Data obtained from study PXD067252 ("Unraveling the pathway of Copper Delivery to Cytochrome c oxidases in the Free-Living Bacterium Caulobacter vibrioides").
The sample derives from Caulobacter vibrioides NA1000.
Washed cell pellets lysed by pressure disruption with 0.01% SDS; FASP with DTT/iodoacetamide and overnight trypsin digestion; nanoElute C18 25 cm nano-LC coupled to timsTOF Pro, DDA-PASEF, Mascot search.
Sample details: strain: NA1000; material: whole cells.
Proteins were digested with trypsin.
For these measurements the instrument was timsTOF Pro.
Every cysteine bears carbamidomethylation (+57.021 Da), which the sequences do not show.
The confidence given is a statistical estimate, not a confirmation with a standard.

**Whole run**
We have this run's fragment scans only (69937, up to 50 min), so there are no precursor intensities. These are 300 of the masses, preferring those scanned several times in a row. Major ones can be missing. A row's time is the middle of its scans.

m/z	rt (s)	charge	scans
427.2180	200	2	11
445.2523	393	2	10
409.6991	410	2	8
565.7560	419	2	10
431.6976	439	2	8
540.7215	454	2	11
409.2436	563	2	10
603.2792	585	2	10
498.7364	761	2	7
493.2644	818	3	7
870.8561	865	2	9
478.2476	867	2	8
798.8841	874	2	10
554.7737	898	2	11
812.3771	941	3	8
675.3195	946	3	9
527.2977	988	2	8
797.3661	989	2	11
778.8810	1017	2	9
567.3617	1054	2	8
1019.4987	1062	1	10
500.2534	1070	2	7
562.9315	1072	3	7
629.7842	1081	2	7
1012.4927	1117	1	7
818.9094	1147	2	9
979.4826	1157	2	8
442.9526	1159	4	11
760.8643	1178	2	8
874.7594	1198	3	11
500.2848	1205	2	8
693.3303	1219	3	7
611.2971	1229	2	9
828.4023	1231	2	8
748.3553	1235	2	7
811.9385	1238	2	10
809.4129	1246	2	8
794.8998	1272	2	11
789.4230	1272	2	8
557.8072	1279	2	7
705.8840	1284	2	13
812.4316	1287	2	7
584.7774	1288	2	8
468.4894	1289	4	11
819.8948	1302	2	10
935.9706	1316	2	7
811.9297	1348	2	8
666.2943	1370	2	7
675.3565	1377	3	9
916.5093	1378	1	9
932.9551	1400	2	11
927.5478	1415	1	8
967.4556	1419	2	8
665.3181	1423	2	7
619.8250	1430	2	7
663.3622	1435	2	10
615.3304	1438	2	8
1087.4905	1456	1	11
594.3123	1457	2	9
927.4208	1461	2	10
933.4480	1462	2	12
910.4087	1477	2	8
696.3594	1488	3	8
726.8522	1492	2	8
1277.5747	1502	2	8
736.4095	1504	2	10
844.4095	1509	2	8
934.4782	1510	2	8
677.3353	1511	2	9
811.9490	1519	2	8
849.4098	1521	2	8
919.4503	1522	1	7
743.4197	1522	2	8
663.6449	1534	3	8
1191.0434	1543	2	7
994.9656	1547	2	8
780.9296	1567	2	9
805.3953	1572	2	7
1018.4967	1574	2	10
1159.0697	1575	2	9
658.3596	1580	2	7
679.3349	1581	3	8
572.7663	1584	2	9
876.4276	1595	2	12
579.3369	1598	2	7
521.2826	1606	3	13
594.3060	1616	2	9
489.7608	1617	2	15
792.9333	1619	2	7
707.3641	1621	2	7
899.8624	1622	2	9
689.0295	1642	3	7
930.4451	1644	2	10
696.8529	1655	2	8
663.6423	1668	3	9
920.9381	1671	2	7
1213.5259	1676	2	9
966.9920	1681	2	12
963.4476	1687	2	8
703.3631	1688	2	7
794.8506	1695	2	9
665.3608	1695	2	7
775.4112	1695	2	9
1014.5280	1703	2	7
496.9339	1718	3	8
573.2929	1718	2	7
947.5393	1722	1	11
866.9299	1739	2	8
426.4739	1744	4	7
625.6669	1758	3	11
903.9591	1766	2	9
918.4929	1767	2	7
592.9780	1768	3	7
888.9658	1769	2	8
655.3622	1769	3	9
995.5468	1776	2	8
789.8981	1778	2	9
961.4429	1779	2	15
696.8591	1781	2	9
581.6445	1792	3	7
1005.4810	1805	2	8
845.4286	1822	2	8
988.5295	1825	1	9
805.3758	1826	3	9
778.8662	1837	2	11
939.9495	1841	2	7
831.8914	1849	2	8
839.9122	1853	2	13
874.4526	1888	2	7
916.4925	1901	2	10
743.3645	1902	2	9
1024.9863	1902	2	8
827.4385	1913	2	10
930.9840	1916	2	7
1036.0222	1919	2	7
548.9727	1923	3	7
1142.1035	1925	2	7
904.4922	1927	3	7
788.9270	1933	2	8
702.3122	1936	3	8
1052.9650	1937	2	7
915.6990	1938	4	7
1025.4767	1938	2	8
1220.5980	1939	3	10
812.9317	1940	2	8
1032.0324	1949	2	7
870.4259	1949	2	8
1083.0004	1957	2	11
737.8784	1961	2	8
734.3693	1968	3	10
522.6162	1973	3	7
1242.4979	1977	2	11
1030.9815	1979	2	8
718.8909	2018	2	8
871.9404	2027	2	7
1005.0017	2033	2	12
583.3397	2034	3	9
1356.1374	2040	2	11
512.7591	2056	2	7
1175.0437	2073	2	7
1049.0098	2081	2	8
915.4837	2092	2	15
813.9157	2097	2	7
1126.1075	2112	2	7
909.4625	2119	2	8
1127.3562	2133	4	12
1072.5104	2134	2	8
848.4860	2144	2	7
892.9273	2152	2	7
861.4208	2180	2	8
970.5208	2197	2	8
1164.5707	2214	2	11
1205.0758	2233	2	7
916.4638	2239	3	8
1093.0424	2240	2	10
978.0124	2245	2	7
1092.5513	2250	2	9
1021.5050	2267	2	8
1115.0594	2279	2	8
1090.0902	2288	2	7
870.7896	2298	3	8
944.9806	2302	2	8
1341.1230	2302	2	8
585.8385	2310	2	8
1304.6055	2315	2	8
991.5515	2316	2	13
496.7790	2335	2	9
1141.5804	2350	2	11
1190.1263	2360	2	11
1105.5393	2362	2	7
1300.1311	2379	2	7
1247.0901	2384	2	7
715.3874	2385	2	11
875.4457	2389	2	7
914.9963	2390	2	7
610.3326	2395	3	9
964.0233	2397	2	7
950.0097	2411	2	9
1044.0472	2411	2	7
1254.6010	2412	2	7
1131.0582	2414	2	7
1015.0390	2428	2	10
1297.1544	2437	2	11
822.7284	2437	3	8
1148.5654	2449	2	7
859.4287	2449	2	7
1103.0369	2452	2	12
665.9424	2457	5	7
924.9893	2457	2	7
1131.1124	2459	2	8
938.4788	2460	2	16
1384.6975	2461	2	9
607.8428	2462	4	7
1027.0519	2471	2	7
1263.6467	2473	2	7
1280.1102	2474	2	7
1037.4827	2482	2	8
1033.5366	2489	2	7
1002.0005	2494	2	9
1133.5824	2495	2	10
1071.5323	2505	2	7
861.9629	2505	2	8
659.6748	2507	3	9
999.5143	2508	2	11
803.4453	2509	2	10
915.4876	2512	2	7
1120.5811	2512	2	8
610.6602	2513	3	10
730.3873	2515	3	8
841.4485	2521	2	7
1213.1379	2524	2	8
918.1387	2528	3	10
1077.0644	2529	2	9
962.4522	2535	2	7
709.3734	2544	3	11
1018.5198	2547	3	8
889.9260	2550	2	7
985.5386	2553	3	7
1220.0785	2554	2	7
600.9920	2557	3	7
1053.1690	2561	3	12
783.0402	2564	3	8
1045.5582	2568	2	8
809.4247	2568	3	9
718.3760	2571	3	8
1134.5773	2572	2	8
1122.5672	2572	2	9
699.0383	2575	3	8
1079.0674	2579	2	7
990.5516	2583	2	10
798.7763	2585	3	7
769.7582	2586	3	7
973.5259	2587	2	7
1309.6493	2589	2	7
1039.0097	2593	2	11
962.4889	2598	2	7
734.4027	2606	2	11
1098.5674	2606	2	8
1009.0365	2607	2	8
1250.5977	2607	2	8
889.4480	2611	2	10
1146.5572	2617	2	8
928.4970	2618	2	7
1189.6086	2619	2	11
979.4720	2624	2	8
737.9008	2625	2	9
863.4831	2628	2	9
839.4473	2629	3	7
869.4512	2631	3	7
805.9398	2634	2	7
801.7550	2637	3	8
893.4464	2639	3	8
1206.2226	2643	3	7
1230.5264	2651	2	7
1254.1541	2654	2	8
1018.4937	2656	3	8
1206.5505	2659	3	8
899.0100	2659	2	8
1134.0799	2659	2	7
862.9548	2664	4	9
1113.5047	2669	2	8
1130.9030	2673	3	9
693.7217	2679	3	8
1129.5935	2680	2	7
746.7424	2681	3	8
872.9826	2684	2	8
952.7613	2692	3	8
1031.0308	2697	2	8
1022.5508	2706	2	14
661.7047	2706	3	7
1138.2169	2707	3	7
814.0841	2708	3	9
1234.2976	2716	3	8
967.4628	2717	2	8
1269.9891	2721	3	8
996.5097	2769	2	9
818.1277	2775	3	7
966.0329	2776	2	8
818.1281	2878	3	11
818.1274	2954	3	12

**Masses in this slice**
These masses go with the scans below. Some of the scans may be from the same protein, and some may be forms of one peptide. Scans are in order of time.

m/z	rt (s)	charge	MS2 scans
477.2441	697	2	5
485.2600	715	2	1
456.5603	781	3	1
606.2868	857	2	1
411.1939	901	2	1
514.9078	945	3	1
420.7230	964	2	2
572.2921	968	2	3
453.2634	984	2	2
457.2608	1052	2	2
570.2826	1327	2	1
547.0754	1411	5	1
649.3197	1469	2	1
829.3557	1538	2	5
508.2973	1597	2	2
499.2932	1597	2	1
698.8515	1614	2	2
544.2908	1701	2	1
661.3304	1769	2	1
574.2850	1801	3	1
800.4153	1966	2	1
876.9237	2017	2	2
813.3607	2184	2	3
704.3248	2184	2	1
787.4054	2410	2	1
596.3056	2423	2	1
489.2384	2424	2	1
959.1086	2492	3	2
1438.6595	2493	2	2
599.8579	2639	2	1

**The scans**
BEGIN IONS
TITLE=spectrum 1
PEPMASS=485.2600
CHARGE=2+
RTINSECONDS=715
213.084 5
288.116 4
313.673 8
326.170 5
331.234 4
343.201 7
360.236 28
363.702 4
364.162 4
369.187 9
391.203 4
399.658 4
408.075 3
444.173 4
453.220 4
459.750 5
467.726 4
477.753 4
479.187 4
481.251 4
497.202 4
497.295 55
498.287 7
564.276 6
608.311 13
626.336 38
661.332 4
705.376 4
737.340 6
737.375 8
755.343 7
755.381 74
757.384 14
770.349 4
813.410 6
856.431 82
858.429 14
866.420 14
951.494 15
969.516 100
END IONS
Peak assignments: -
Best match: not identified

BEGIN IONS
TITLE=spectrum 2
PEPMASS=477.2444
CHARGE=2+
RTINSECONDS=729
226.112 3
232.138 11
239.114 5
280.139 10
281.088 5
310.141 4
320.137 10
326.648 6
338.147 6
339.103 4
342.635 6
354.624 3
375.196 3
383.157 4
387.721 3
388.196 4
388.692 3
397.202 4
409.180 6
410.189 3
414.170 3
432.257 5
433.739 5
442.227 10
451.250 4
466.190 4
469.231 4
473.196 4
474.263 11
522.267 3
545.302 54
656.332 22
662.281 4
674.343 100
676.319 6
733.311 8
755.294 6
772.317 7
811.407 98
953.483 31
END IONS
Peak assignments: 232.138 -> y2; 474.263 -> y4; 545.302 -> y5; 674.343 -> y6; 811.407 -> y7; 280.139 -> b3; 409.180 -> b4; 656.332 -> y6-H2O; 397.202 -> y7-H2O(2+)
Best match: AAHEALEGR
Match probability: 99%
Close rivals: none in contention

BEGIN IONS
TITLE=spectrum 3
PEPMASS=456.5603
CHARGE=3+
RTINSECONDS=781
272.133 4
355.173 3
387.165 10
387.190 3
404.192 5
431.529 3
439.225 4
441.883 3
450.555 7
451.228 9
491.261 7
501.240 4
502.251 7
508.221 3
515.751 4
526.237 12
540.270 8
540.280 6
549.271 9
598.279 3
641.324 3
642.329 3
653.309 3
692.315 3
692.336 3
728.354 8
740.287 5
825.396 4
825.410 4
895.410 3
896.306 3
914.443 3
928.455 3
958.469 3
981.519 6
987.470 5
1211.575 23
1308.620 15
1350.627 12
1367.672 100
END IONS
Peak assignments: 439.225 -> y3; 540.280 -> y4; 641.324 -> y5; 728.354 -> y6; 825.410 -> y7; 981.519 -> y8; 491.261 -> y8(2+); 1211.575 -> y10; 272.133 -> b2; 387.165 -> b3; 515.751 -> b9(2+); 540.270 -> y9-NH3(2+); 526.237 -> b4-NH3; 355.173 -> b6-H2O(2+); 450.555 -> precursor-H2O(3+); 1367.672 -> precursor; 387.190 -> int. PSTT
Best match: RDDRPSTTTYR
Match probability: 99%
Close rivals: none in contention

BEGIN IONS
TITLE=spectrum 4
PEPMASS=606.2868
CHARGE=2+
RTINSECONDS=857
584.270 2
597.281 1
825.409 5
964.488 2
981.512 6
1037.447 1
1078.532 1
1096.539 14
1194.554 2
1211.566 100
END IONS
Peak assignments: 825.409 -> y7; 981.512 -> y8; 1096.539 -> y9; 1037.447 -> b9; 964.488 -> y8-NH3; 1078.532 -> y9-H2O; 597.281 -> precursor-H2O(2+); 1211.566 -> precursor
Best match: DDRPSTTTYR
Match probability: 90%
Close rivals: none in contention

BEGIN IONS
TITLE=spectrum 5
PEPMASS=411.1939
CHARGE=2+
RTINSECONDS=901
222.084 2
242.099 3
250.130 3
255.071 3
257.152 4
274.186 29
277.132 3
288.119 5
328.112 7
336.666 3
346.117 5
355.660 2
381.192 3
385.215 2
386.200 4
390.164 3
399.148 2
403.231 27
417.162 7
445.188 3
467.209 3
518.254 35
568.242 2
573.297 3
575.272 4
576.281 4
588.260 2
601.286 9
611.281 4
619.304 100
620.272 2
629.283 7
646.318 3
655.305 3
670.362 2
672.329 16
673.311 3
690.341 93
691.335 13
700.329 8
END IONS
Peak assignments: 274.186 -> y2; 403.231 -> y3; 518.254 -> y4; 619.304 -> y5; 690.341 -> y6; 385.215 -> y3-H2O; 386.200 -> y3-NH3; 601.286 -> y5-H2O; 672.329 -> y6-H2O; 673.311 -> y6-NH3; 336.666 -> y6-H2O(2+); 288.119 -> int. ATD; 417.162 -> int. ATDE
Best match: MATDEVR
Match probability: 99%
Close rivals: none in contention

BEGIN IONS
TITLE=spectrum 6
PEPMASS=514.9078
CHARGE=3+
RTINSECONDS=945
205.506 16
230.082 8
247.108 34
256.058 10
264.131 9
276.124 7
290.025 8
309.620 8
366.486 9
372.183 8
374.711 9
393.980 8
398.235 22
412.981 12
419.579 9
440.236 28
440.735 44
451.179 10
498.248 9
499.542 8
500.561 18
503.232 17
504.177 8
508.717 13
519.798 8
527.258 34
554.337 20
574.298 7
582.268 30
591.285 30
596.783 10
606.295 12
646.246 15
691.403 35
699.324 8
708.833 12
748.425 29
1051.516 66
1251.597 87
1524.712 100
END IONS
Peak assignments: 440.735 -> y8(2+); 498.248 -> y9(2+); 591.285 -> y11(2+); 582.268 -> y11-H2O(2+)
Best match: TLM(ox)GEDASESLFAR
Match probability: 60%
Close rivals: none in contention

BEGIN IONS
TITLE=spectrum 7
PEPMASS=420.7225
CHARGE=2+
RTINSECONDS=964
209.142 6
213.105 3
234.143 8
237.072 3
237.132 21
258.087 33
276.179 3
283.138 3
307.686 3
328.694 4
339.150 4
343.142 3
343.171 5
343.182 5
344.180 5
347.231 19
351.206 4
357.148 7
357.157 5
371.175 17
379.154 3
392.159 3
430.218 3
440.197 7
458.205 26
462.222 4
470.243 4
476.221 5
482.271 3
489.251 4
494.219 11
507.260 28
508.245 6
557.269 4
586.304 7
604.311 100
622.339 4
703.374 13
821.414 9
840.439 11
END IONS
Peak assignments: 234.143 -> y2; 347.231 -> y3; 507.260 -> y4; 604.311 -> y5; 703.374 -> y6; 237.132 -> b2; 494.219 -> b4; 489.251 -> y4-H2O; 586.304 -> y5-H2O; 209.142 -> a2; 840.439 -> precursor; 357.157 -> int. VPC; 371.175 -> int. PCL; 458.205 -> int. PCLS; 470.243 -> int. VPCL
Best match: HVPCLSK
Match probability: 99%
Close rivals: none in contention

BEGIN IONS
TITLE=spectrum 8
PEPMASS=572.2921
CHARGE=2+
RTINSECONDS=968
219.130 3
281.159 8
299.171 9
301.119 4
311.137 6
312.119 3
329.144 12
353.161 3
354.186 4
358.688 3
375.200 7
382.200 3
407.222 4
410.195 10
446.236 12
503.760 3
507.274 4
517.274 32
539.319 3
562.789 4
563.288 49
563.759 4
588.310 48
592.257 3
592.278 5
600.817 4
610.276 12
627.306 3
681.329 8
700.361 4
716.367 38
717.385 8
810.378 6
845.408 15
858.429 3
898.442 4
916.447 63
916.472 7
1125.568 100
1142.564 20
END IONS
Peak assignments: 375.200 -> y3; 446.236 -> y4; 517.274 -> y5; 588.310 -> y6; 716.367 -> y7; 358.688 -> y7(2+); 845.408 -> y8; 916.447 -> y9; 299.171 -> b3; 627.306 -> b6; 281.159 -> b3-H2O; 563.288 -> precursor-H2O(2+); 311.137 -> int. AEQ-H2O; 329.144 -> int. AEQ
Best match: QVAEQAAAEAR
Match probability: 99%
Close rivals: none in contention

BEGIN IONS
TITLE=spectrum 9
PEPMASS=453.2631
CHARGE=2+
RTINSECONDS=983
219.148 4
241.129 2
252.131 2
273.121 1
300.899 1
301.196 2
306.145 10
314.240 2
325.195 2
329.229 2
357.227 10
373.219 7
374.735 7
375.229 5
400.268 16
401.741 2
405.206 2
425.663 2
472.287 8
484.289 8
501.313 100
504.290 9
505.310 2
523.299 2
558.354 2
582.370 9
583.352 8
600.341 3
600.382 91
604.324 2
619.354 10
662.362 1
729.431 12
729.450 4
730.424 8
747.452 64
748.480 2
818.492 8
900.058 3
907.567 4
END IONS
Peak assignments: 400.268 -> y3; 501.313 -> y4; 600.382 -> y5; 747.452 -> y6; 818.492 -> y7; 306.145 -> b3; 662.362 -> b6; 484.289 -> y4-NH3; 582.370 -> y5-H2O; 583.352 -> y5-NH3; 729.450 -> y6-H2O; 730.424 -> y6-NH3; 357.227 -> int. VTR; 504.290 -> int. FVTR
Best match: SAFVTRPK
Match probability: 99%
Close rivals: none in contention

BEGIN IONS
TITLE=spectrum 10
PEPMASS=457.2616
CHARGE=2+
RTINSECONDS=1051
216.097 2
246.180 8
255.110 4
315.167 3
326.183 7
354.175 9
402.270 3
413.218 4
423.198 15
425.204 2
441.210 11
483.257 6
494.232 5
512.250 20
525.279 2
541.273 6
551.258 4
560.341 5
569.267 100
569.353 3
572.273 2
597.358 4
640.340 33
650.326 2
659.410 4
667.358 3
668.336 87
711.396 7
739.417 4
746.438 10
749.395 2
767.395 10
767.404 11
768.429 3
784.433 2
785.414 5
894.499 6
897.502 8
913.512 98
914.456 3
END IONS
Peak assignments: 246.180 -> y2; 402.270 -> y4; 560.341 -> y6; 659.410 -> y7; 255.110 -> b3; 354.175 -> b4; 441.210 -> b5; 512.250 -> b6; 569.267 -> b7; 668.336 -> b8; 767.404 -> b9; 711.396 -> y8-NH3; 768.429 -> y9-NH3; 423.198 -> b5-H2O; 494.232 -> b6-H2O; 551.258 -> b7-H2O; 650.326 -> b8-H2O; 749.395 -> b9-H2O; 326.183 -> a4; 541.273 -> a7; 640.340 -> a8; 913.512 -> precursor; 216.097 -> int. SAG; 315.167 -> int. VSAG
Best match: QGS(-h2o)VSAGVVK
Match probability: 55%
Close rivals: none in contention

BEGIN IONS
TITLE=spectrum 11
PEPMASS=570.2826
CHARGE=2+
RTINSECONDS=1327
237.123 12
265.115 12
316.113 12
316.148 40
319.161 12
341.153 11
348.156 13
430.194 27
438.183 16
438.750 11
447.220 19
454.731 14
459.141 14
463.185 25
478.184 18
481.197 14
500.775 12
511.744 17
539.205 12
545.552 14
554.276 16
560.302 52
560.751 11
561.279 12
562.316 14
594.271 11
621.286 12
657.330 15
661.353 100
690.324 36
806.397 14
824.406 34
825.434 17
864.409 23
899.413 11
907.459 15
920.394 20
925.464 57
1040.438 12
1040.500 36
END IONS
Peak assignments: 319.161 -> y3; 447.220 -> y4; 560.302 -> y5; 661.353 -> y6; 824.406 -> y7; 925.464 -> y8; 1040.500 -> y9; 316.148 -> b3; 430.194 -> y4-NH3; 806.397 -> y7-H2O; 907.459 -> y8-H2O; 511.744 -> y9-H2O(2+); 561.279 -> precursor-H2O(2+)
Best match: VDTYTLQDGK
Match probability: 99%
Close rivals: none in contention

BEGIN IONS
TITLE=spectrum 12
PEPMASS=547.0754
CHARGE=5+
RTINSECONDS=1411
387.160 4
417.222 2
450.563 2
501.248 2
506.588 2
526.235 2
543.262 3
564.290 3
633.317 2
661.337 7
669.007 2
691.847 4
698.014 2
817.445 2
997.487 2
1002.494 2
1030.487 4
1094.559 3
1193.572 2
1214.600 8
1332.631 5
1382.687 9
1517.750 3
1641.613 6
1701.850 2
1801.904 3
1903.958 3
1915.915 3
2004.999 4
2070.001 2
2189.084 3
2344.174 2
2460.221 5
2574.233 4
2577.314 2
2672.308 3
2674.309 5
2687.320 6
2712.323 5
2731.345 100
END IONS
Compared with scan 3, this peptide measures about 1363.68 Da heavier. Shared peaks include scan 3's b3. Shifted by that mass: that scan's y4 to 1903.958 (y16 here), y5 to 2004.999 (y17 here), y7 to 2189.084 (y19 here).
Peak assignments: 417.222 -> y3; 564.290 -> y4; 661.337 -> y5; 817.445 -> y6; 1214.600 -> y10; 1382.687 -> y12; 691.847 -> y12(2+); 1701.850 -> y14; 1903.958 -> y16; 2004.999 -> y17; 669.007 -> y17(3+); 698.014 -> y18(3+); 2189.084 -> y19; 2460.221 -> y21; 387.160 -> b3; 543.262 -> b4; 1030.487 -> b9; 1193.572 -> b10; 450.563 -> b11(3+); 1517.750 -> b13; 506.588 -> b13(3+); 526.235 -> b4-NH3; 1332.631 -> b11-NH3; 1002.494 -> a9; 2731.345 -> precursor
Best match: RDDRPSTTTYRPAPQGDRPFNQR
Match probability: 99%
Close rivals: none in contention

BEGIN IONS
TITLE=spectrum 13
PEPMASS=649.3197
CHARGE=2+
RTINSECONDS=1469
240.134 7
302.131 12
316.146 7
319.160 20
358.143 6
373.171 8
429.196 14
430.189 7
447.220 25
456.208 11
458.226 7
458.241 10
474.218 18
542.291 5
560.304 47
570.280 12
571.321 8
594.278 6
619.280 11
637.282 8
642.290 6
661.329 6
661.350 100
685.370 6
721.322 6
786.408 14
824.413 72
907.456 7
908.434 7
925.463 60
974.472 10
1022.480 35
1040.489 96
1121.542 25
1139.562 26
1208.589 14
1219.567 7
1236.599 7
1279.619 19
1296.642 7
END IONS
Against scan 11, this peptide measures about 158.07 Da heavier. Recurring here: that scan's y3, y4, y5, y6, y7, y8 and y9. Shifted by that mass: scan 11's b3 to 474.218 (b5 here).
Peak assignments: 319.160 -> y3; 447.220 -> y4; 560.304 -> y5; 661.350 -> y6; 824.413 -> y7; 925.463 -> y8; 1040.489 -> y9; 1139.562 -> y10; 570.280 -> y10(2+); 373.171 -> b4; 474.218 -> b5; 637.282 -> b6; 302.131 -> y3-NH3; 430.189 -> y4-NH3; 542.291 -> y5-H2O; 907.456 -> y8-H2O; 908.434 -> y8-NH3; 1022.480 -> y9-H2O; 1121.542 -> y10-H2O; 240.134 -> b3-H2O; 456.208 -> b5-H2O; 458.226 -> int. TLQD
Best match: ASVDTYTLQDGK
Match probability: 99%
Close rivals: none in contention

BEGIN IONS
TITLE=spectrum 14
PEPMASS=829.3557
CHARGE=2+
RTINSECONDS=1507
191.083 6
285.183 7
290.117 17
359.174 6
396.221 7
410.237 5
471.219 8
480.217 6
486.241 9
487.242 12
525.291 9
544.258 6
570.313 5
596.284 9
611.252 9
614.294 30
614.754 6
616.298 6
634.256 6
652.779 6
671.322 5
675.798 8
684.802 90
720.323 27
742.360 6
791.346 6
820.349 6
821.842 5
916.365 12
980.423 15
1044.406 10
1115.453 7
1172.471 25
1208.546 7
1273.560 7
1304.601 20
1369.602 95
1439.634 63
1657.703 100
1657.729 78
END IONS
Peak assignments: 611.252 -> y5; 916.365 -> y8; 1044.406 -> y10; 1115.453 -> y11; 1172.471 -> y12; 684.802 -> y14(2+); 1439.634 -> y15; 720.323 -> y15(2+); 290.117 -> b3; 486.241 -> b5; 614.294 -> b7; 671.322 -> b8; 742.360 -> b9; 980.423 -> y10-CH4SO; 1304.601 -> y14-CH4SO; 675.798 -> y14-H2O(2+); 596.284 -> b7-H2O; 191.083 -> a2; 820.349 -> precursor-H2O(2+); 1657.703 -> precursor
Best match: SMAPVGAGASM(ox)ADMM(ox)AK
Match probability: 55%
Close rivals: SMAPVGAGASM(ox)ADM(ox)MAK - 40%
The fragments leave the site open.

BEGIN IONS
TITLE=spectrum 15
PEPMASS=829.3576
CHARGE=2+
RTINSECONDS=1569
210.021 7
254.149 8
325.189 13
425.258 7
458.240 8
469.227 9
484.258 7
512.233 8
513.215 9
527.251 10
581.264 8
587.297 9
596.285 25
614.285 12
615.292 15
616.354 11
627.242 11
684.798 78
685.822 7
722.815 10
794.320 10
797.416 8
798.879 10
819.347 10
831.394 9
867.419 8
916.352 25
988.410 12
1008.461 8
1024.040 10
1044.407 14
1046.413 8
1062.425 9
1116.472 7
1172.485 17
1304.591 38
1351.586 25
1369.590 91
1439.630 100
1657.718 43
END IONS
Peak assignments: 627.242 -> y5; 916.352 -> y8; 1044.407 -> y10; 1172.485 -> y12; 684.798 -> y14(2+); 1439.630 -> y15; 614.285 -> b7; 1304.591 -> y14-CH4SO; 1351.586 -> y14-NH3; 596.285 -> b7-H2O; 254.149 -> int. PVG
Best match: SMAPVGAGASMADM(ox)M(ox)AK
Match probability: 75%
Close rivals: SMAPVGAGASM(ox)ADMM(ox)AK - 5%; SMAPVGAGASM(ox)ADM(ox)MAK - 5%
The fragments leave the site open.

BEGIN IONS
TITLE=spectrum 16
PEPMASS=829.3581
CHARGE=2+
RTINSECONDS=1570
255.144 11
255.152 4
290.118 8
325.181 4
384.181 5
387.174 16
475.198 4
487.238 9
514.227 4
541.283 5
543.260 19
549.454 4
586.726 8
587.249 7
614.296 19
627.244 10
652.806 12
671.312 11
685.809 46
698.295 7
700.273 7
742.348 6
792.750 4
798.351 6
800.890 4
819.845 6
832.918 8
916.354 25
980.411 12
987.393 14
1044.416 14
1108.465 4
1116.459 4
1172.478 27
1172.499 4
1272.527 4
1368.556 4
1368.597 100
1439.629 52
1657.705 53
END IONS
Peak assignments: 627.244 -> y5; 698.295 -> y6; 916.354 -> y8; 987.393 -> y9; 1044.416 -> y10; 1172.478 -> y12; 1368.597 -> y14; 1439.629 -> y15; 290.118 -> b3; 387.174 -> b4; 543.260 -> b6; 614.296 -> b7; 671.312 -> b8; 742.348 -> b9; 980.411 -> y10-CH4SO; 1657.705 -> precursor
Best match: SMAPVGAGASMADM(ox)M(ox)AK
Match probability: 90%
Close rivals: none in contention

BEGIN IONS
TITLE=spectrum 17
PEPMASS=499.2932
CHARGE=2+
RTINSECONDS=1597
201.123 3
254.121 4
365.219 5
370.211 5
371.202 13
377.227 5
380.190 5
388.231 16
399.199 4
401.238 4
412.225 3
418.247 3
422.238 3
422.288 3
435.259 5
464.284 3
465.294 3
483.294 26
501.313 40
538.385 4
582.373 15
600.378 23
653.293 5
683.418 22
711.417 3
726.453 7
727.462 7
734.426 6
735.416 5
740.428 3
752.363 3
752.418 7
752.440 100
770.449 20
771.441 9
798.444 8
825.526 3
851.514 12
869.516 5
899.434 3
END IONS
Peak assignments: 388.231 -> y3; 501.313 -> y4; 600.378 -> y5; 683.418 -> y6; 770.449 -> y7; 869.516 -> y8; 435.259 -> y8(2+); 371.202 -> y3-NH3; 752.440 -> y7-H2O; 851.514 -> y8-H2O; 380.190 -> b5-H2O
Best match: GAVST(-h2o)VLVNR
Match probability: 90%
Close rivals: none in contention

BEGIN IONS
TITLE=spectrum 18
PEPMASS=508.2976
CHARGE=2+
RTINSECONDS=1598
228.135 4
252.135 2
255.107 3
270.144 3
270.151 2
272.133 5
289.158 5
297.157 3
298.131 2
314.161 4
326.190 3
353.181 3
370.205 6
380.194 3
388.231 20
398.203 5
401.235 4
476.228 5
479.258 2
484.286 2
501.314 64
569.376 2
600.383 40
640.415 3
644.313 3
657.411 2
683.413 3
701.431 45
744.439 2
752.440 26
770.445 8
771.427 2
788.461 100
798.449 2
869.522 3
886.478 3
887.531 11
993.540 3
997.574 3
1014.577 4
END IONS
Relative to scan 17, the neutral mass is about 18.01 Da heavier. Shared peaks include scan 17's y3, y4 and y5. Moved by the same mass: scan 17's y6 to 701.431, y7 to 788.461, y8 to 887.531.
Peak assignments: 289.158 -> y2; 388.231 -> y3; 501.314 -> y4; 600.383 -> y5; 701.431 -> y6; 788.461 -> y7; 887.531 -> y8; 228.135 -> b3; 272.133 -> y2-NH3; 484.286 -> y4-NH3; 770.445 -> y7-H2O; 869.522 -> y8-H2O; 297.157 -> b4-H2O; 398.203 -> b5-H2O
Best match: GAVSTVLVNR
Match probability: 99%
Close rivals: none in contention

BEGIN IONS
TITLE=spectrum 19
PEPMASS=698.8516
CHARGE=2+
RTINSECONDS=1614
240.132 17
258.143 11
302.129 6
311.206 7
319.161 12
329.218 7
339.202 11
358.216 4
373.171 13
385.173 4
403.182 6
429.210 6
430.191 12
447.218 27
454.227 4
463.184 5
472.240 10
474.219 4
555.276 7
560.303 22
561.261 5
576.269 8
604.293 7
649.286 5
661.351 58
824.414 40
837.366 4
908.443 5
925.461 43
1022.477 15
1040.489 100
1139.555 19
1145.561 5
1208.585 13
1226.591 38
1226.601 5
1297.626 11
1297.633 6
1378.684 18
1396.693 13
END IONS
Relative to scan 13, this peptide measures about 99.06 Da heavier. Shared peaks include that scan's y3, y4, y5, y6, y7, y8, y9 and y10. Moved by the same mass: that scan's b4 to 472.240 (b5 here).
Peak assignments: 319.161 -> y3; 447.218 -> y4; 560.303 -> y5; 661.351 -> y6; 824.414 -> y7; 925.461 -> y8; 1040.489 -> y9; 1139.555 -> y10; 1226.591 -> y11; 1297.626 -> y12; 258.143 -> b3; 472.240 -> b5; 429.210 -> y4-H2O; 430.191 -> y4-NH3; 908.443 -> y8-NH3; 1022.477 -> y9-H2O; 1208.585 -> y11-H2O; 240.132 -> b3-H2O; 339.202 -> b4-H2O; 454.227 -> b5-H2O; 555.276 -> b6-H2O; 1396.693 -> precursor; 373.171 -> int. ASVD; 403.182 -> int. SVDT
Best match: VASVDTYTLQDGK
Match probability: 99%
Close rivals: none in contention

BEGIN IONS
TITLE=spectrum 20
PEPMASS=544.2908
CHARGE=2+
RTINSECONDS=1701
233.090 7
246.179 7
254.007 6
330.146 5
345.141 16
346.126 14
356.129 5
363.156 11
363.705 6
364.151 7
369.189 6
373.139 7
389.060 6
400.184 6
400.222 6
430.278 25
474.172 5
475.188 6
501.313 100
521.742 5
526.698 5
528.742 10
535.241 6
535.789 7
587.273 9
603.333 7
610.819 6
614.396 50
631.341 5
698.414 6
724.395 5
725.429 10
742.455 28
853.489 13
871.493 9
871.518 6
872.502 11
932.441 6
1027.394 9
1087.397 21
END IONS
Peak assignments: 430.278 -> y4; 501.313 -> y5; 614.396 -> y6; 742.455 -> y7; 871.493 -> y8; 346.126 -> b3; 587.273 -> b5; 725.429 -> y7-NH3; 853.489 -> y8-H2O
Best match: TDEQIAAALR
Match probability: 99%
Close rivals: none in contention

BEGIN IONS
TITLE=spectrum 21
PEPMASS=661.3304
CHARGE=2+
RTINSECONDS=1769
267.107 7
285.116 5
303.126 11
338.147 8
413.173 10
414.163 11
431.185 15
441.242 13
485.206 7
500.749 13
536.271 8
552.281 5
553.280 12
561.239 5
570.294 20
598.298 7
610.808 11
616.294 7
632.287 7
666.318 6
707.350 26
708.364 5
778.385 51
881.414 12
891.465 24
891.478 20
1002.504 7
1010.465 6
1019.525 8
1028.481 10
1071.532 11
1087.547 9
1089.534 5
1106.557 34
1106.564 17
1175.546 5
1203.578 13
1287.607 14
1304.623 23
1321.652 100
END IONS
Peak assignments: 441.242 -> y3; 570.294 -> y4; 707.350 -> y5; 778.385 -> y6; 891.478 -> y7; 1019.525 -> y8; 1106.564 -> y9; 610.808 -> y10(2+); 303.126 -> b3; 431.185 -> b4; 881.414 -> b8; 1028.481 -> b9; 1175.546 -> b10; 552.281 -> y4-H2O; 1002.504 -> y8-NH3; 1089.534 -> y9-NH3; 1203.578 -> y10-NH3; 285.116 -> b3-H2O; 413.173 -> b4-H2O; 414.163 -> b4-NH3; 1010.465 -> b9-H2O; 1321.652 -> precursor; 267.107 -> int. HE; 338.147 -> int. AHE
Best match: TNSQIAHEFFK
Match probability: 99%
Close rivals: none in contention

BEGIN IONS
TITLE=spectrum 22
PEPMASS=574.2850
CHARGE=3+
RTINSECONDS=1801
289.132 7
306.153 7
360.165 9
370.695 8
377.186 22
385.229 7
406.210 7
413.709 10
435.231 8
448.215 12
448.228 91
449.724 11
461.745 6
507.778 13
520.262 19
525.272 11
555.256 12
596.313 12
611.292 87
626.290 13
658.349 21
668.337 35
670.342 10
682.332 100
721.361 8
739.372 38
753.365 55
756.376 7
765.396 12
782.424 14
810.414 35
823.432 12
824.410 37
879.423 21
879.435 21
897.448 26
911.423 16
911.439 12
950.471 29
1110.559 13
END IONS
Peak assignments: 611.292 -> y5; 306.153 -> y5(2+); 682.332 -> y6; 753.365 -> y7; 377.186 -> y7(2+); 520.262 -> b10(2+); 1110.559 -> b11; 289.132 -> y2-NH3; 360.165 -> y3-NH3; 950.471 -> b9-H2O
Best match: VTFLDTPGHAAFSAMR
Match probability: 60%
Close rivals: none in contention

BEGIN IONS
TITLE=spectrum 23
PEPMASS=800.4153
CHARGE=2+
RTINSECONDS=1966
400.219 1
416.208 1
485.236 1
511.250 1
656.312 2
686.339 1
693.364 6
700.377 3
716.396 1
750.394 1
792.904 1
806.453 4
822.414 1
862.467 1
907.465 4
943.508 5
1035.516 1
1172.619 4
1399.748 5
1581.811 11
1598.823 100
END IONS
Peak assignments: 693.364 -> y6; 806.453 -> y7; 943.508 -> y8; 1172.619 -> y10; 1399.748 -> y13; 700.377 -> y13(2+); 907.465 -> b9; 1035.516 -> b11; 511.250 -> b6-H2O; 400.219 -> int. GITQ
Best match: EAGGITQHIGAYQVR
Match probability: 90%
Close rivals: none in contention

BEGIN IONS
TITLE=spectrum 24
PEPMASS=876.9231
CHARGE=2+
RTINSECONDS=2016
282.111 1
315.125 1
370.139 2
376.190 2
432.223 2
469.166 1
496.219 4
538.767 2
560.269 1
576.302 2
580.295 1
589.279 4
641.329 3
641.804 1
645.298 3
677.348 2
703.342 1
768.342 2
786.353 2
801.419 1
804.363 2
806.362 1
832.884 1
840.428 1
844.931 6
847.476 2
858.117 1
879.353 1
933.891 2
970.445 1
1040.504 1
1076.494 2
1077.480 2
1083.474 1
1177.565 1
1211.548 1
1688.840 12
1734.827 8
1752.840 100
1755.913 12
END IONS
Peak assignments: 496.219 -> y4; 1076.494 -> y10; 589.279 -> y11(2+); 703.342 -> y13(2+); 576.302 -> b5; 677.348 -> b6; 432.223 -> y4-CH4SO; 768.342 -> y7-NH3; 1752.840 -> precursor
Best match: VTFLDTPGHAAFSSM(ox)R
Match probability: 90%
Close rivals: none in contention

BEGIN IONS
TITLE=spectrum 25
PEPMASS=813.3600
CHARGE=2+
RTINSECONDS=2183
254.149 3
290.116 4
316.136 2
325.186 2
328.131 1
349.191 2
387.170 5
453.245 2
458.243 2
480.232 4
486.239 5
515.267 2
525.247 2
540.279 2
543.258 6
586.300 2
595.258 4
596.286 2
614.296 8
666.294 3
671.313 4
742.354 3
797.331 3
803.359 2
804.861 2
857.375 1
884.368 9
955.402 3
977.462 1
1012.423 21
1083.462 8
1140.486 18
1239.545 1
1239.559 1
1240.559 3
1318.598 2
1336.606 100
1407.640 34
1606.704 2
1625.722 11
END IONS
Relative to scan 16, the neutral mass is about 32.00 Da lighter. The peaks in common include scan 16's b3, b4, b6, b7, b8 and b9. Moved by the same mass: that scan's y5 to 595.258, y6 to 666.294, y8 to 884.368, y9 to 955.402, y10 to 1012.423.
Peak assignments: 349.191 -> y3; 480.232 -> y4; 595.258 -> y5; 666.294 -> y6; 797.331 -> y7; 884.368 -> y8; 955.402 -> y9; 1012.423 -> y10; 1083.462 -> y11; 1140.486 -> y12; 1239.559 -> y13; 1336.606 -> y14; 1407.640 -> y15; 290.116 -> b3; 387.170 -> b4; 486.239 -> b5; 543.258 -> b6; 614.296 -> b7; 671.313 -> b8; 742.354 -> b9; 1318.598 -> y14-H2O; 525.247 -> b6-H2O; 596.286 -> b7-H2O; 458.243 -> a5; 515.267 -> a6; 586.300 -> a7; 1625.722 -> precursor; 254.149 -> int. PVG; 325.186 -> int. APVG; 453.245 -> int. PVGAGA
Best match: SMAPVGAGASMADMMAK
Match probability: 99%
Close rivals: none in contention

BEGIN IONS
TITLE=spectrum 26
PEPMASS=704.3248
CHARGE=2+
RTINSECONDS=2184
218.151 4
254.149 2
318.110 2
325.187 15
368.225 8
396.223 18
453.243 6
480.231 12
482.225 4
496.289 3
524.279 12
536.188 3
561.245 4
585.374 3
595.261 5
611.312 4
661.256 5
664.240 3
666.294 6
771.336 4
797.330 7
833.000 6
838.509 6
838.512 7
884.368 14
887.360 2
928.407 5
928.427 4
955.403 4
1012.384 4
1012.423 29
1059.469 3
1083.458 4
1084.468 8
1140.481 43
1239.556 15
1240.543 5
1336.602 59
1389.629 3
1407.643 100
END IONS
Against scan 25, this peptide measures about 218.07 Da lighter. Recurring here: that scan's y7, y8, y9, y10, y11, y12, y13 and y14. Shifted by that mass: that scan's b6 to 325.187 (b4 here), b7 to 396.223 (b5 here), b8 to 453.243 (b6 here), b9 to 524.279 (b7 here).
Peak assignments: 218.151 -> y2; 480.231 -> y4; 595.261 -> y5; 666.294 -> y6; 797.330 -> y7; 884.368 -> y8; 955.403 -> y9; 1012.423 -> y10; 1083.458 -> y11; 1140.481 -> y12; 1239.556 -> y13; 1336.602 -> y14; 325.187 -> b4; 396.223 -> b5; 453.243 -> b6; 524.279 -> b7; 611.312 -> b8; 928.427 -> b11; 1059.469 -> b12; 496.289 -> a7; 1407.643 -> precursor; 254.149 -> int. PVG; 318.110 -> int. MAD
Best match: APVGAGASMADMMAK
Match probability: 99%
Close rivals: none in contention

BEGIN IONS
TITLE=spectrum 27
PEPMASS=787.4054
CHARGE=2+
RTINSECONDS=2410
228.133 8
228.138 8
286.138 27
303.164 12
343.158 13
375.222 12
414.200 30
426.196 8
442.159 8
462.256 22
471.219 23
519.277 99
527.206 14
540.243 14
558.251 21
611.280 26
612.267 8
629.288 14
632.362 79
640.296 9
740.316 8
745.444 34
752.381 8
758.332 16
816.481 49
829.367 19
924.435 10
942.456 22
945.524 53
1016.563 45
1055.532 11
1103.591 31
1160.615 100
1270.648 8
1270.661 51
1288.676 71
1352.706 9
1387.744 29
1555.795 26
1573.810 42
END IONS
Peak assignments: 375.222 -> y3; 462.256 -> y4; 519.277 -> y5; 632.362 -> y6; 745.444 -> y7; 816.481 -> y8; 945.524 -> y9; 1016.563 -> y10; 1103.591 -> y11; 1160.615 -> y12; 1288.676 -> y13; 1387.744 -> y14; 286.138 -> b3; 414.200 -> b4; 471.219 -> b5; 558.251 -> b6; 629.288 -> b7; 758.332 -> b8; 829.367 -> b9; 942.456 -> b10; 1055.532 -> b11; 1270.661 -> y13-H2O; 540.243 -> b6-H2O; 611.280 -> b7-H2O; 612.267 -> b7-NH3; 740.316 -> b8-H2O; 924.435 -> b10-H2O; 1573.810 -> precursor; 228.133 -> int. VQ; 343.158 -> int. DVQ
Best match: ADVQGSAEAIIGSLDK
Match probability: 99%
Close rivals: none in contention

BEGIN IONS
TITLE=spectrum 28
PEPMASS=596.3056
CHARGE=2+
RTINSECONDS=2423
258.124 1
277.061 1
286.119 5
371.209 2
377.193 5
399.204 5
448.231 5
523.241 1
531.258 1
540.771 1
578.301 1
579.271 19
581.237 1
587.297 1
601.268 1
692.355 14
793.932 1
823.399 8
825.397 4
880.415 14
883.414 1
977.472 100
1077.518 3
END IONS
Peak assignments: 377.193 -> y3; 448.231 -> y4; 579.271 -> y5; 692.355 -> y6; 823.399 -> y7; 880.415 -> y8; 977.472 -> y9; 587.297 -> precursor-H2O(2+); 286.119 -> int. PGM; 399.204 -> int. PGML
Best match: ITPGMLMAAMR
Match probability: 99%
Close rivals: none in contention

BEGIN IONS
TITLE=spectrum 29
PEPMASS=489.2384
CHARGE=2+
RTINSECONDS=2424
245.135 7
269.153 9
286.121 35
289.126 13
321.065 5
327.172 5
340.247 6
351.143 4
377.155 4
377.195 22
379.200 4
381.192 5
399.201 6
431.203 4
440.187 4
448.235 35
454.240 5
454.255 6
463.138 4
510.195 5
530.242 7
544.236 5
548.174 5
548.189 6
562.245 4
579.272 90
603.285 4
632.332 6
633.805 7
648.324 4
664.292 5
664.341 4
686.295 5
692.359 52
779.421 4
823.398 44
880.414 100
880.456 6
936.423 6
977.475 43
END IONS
Compared with scan 28, this peptide measures about 214.13 Da lighter. The peaks in common include scan 28's y3, y4, y5, y6, y7 and y8.
Peak assignments: 377.195 -> y3; 448.235 -> y4; 579.272 -> y5; 692.359 -> y6; 823.398 -> y7; 880.414 -> y8; 286.121 -> b3; 399.201 -> b4; 530.242 -> b5; 431.203 -> y4-NH3; 562.245 -> y5-NH3; 381.192 -> b4-H2O; 977.475 -> precursor
Best match: PGMLMAAMR
Match probability: 99%
Close rivals: none in contention

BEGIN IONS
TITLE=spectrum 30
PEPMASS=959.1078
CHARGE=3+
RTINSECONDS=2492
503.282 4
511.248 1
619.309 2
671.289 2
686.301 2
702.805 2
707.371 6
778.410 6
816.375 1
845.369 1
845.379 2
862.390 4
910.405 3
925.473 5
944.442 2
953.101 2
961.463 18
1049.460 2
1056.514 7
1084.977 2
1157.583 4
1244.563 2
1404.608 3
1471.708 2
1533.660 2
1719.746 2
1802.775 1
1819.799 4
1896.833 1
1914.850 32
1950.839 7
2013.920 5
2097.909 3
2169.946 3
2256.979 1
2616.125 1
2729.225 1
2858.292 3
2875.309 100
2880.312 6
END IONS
Peak assignments: 503.282 -> y4; 707.371 -> y6; 778.410 -> y7; 925.473 -> y8; 1056.514 -> y9; 1404.608 -> y12; 702.805 -> y12(2+); 1533.660 -> y13; 1914.850 -> y17; 2013.920 -> y18; 619.309 -> b5; 862.390 -> b7; 961.463 -> b8; 1157.583 -> b10; 1471.708 -> b13; 816.375 -> b14(2+); 1819.799 -> b16; 910.405 -> b16(2+); 1950.839 -> b17; 2097.909 -> b18; 1049.460 -> b18(2+); 1084.977 -> b19(2+); 2616.125 -> b23; 2729.225 -> b24; 1896.833 -> y17-H2O; 845.369 -> b7-NH3; 944.442 -> b8-NH3; 1802.775 -> b16-NH3; 953.101 -> precursor-H2O(3+); 2875.309 -> precursor; 511.248 -> int. PVGQE
Best match: FKDEVNEVPVGQECGMMFAGFQDIK
Match probability: 99%
Close rivals: none in contention

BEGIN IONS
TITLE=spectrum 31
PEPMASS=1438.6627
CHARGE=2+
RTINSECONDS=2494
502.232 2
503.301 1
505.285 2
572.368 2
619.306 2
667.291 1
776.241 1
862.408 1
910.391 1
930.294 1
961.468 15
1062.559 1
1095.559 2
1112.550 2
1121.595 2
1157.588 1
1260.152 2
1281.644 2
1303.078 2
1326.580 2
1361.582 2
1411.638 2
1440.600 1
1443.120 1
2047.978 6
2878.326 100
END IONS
Peak assignments: 619.306 -> b5; 862.408 -> b7; 961.468 -> b8; 1157.588 -> b10; 910.391 -> b16(2+); 502.232 -> b4-H2O
Best match: FKDEVNEVPVGQECGMMFAGFQDIK as its M+1 isotope
Match probability: 60%
Close rivals: none in contention

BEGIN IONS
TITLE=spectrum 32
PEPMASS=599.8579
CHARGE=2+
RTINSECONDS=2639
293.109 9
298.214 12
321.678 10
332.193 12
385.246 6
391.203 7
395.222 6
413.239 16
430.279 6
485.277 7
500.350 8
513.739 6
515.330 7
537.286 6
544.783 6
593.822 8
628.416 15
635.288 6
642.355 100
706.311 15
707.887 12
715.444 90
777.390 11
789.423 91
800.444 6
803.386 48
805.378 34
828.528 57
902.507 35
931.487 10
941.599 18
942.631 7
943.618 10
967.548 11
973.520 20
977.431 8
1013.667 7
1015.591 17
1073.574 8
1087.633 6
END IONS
Peak assignments: 500.350 -> y4; 628.416 -> y5; 715.444 -> y6; 828.528 -> y7; 941.599 -> y8; 385.246 -> int. ALLS
Best match: DAALLSQVLLR
Match probability: 99%
Close rivals: none in contention
Probable co-eluting peptide: LALIFPDAIAR (2+), giving 298.214 -> b3; 430.279 -> y4; 642.355 -> y6; 789.423 -> y7; 902.507 -> y8; 1015.591 -> y9

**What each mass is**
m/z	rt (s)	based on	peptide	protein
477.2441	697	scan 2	AAHEALEGR	qor
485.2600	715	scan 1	unknown	-
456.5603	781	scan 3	RDDRPSTTTYR	infB
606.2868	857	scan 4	DDRPSTTTYR	infB
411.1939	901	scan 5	MATDEVR	infB
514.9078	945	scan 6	TLM(ox)GEDASESLFAR (uncertain)	ABC-2 type transport system permease protein (A0A0H3C6Q8), if the peptide is right
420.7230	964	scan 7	HVPCLSK	ilvD
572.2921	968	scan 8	QVAEQAAAEAR	infB
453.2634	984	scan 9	SAFVTRPK	qor
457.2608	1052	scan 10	QGS(-h2o)VSAGVVK (uncertain)	infB, if the peptide is right
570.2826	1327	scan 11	VDTYTLQDGK	bamE
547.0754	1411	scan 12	RDDRPSTTTYRPAPQGDRPFNQR	infB
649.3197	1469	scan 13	ASVDTYTLQDGK	bamE
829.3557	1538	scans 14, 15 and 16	SMAPVGAGASMADM(ox)M(ox)AK	infB
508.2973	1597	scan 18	GAVSTVLVNR	infB
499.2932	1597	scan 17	GAVST(-h2o)VLVNR	infB
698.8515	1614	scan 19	VASVDTYTLQDGK	bamE
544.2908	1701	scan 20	TDEQIAAALR	ABC-2 type transport system permease protein (A0A0H3C6Q8)
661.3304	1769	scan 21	TNSQIAHEFFK	ilvD
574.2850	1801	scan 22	VTFLDTPGHAAFSAMR (uncertain)	a variant or close relative of infB, if the peptide is right
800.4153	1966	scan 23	EAGGITQHIGAYQVR	infB
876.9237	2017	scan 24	VTFLDTPGHAAFSSM(ox)R	infB
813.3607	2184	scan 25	SMAPVGAGASMADMMAK	infB
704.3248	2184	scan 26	APVGAGASMADMMAK	infB
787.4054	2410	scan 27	ADVQGSAEAIIGSLDK	infB
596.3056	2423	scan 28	ITPGMLMAAMR	ilvD
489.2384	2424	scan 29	PGMLMAAMR	ilvD
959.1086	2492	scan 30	FKDEVNEVPVGQECGMMFAGFQDIK	infB
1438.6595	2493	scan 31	FKDEVNEVPVGQECGMMFAGFQDIK as its M+1 isotope (uncertain)	infB, if the peptide is right
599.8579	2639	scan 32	DAALLSQVLLR	ABC-2 type transport system permease protein (A0A0H3C6Q8)

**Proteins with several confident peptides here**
- Scans 2 and 9: 2 peptides of Quinone oxidoreductase (qor, A0A0H3CEK4). These scans cover residues 254-261 and 303-311 of its 321 residues.
- Scans 3, 4, 5, 8, 12, 14, 15, 16, 17, 18, 23, 24, 25, 26, 27 and 30: 12 peptides of Translation initiation factor IF-2 (infB, Q9AC25). These scans cover residues 113-123, 214-236, 536-550, 557-572, 696-705, 782-798, 813-835 and 967-991 of its 1009 residues. Scans 10, 22 and 31 may belong here too.
- Scans 7, 21, 28 and 29: 4 peptides of Dihydroxy-acid dehydratase (ilvD, B8H367). These scans cover residues 125-135, 307-313 and 369-379 of its 617 residues.
- Scans 11, 13 and 19: 3 peptides of Beta-barrel assembly machine (BAM) protein BamE (bamE, A0A0H3C826). These scans cover residues 102-114 of its 160 residues.
- Scans 20 and 32: 2 peptides of ABC-2 type transport system permease protein (CCNA_00880, A0A0H3C6Q8). These scans cover residues 314-324 and 503-512 of its 519 residues. Scan 6 may belong here too.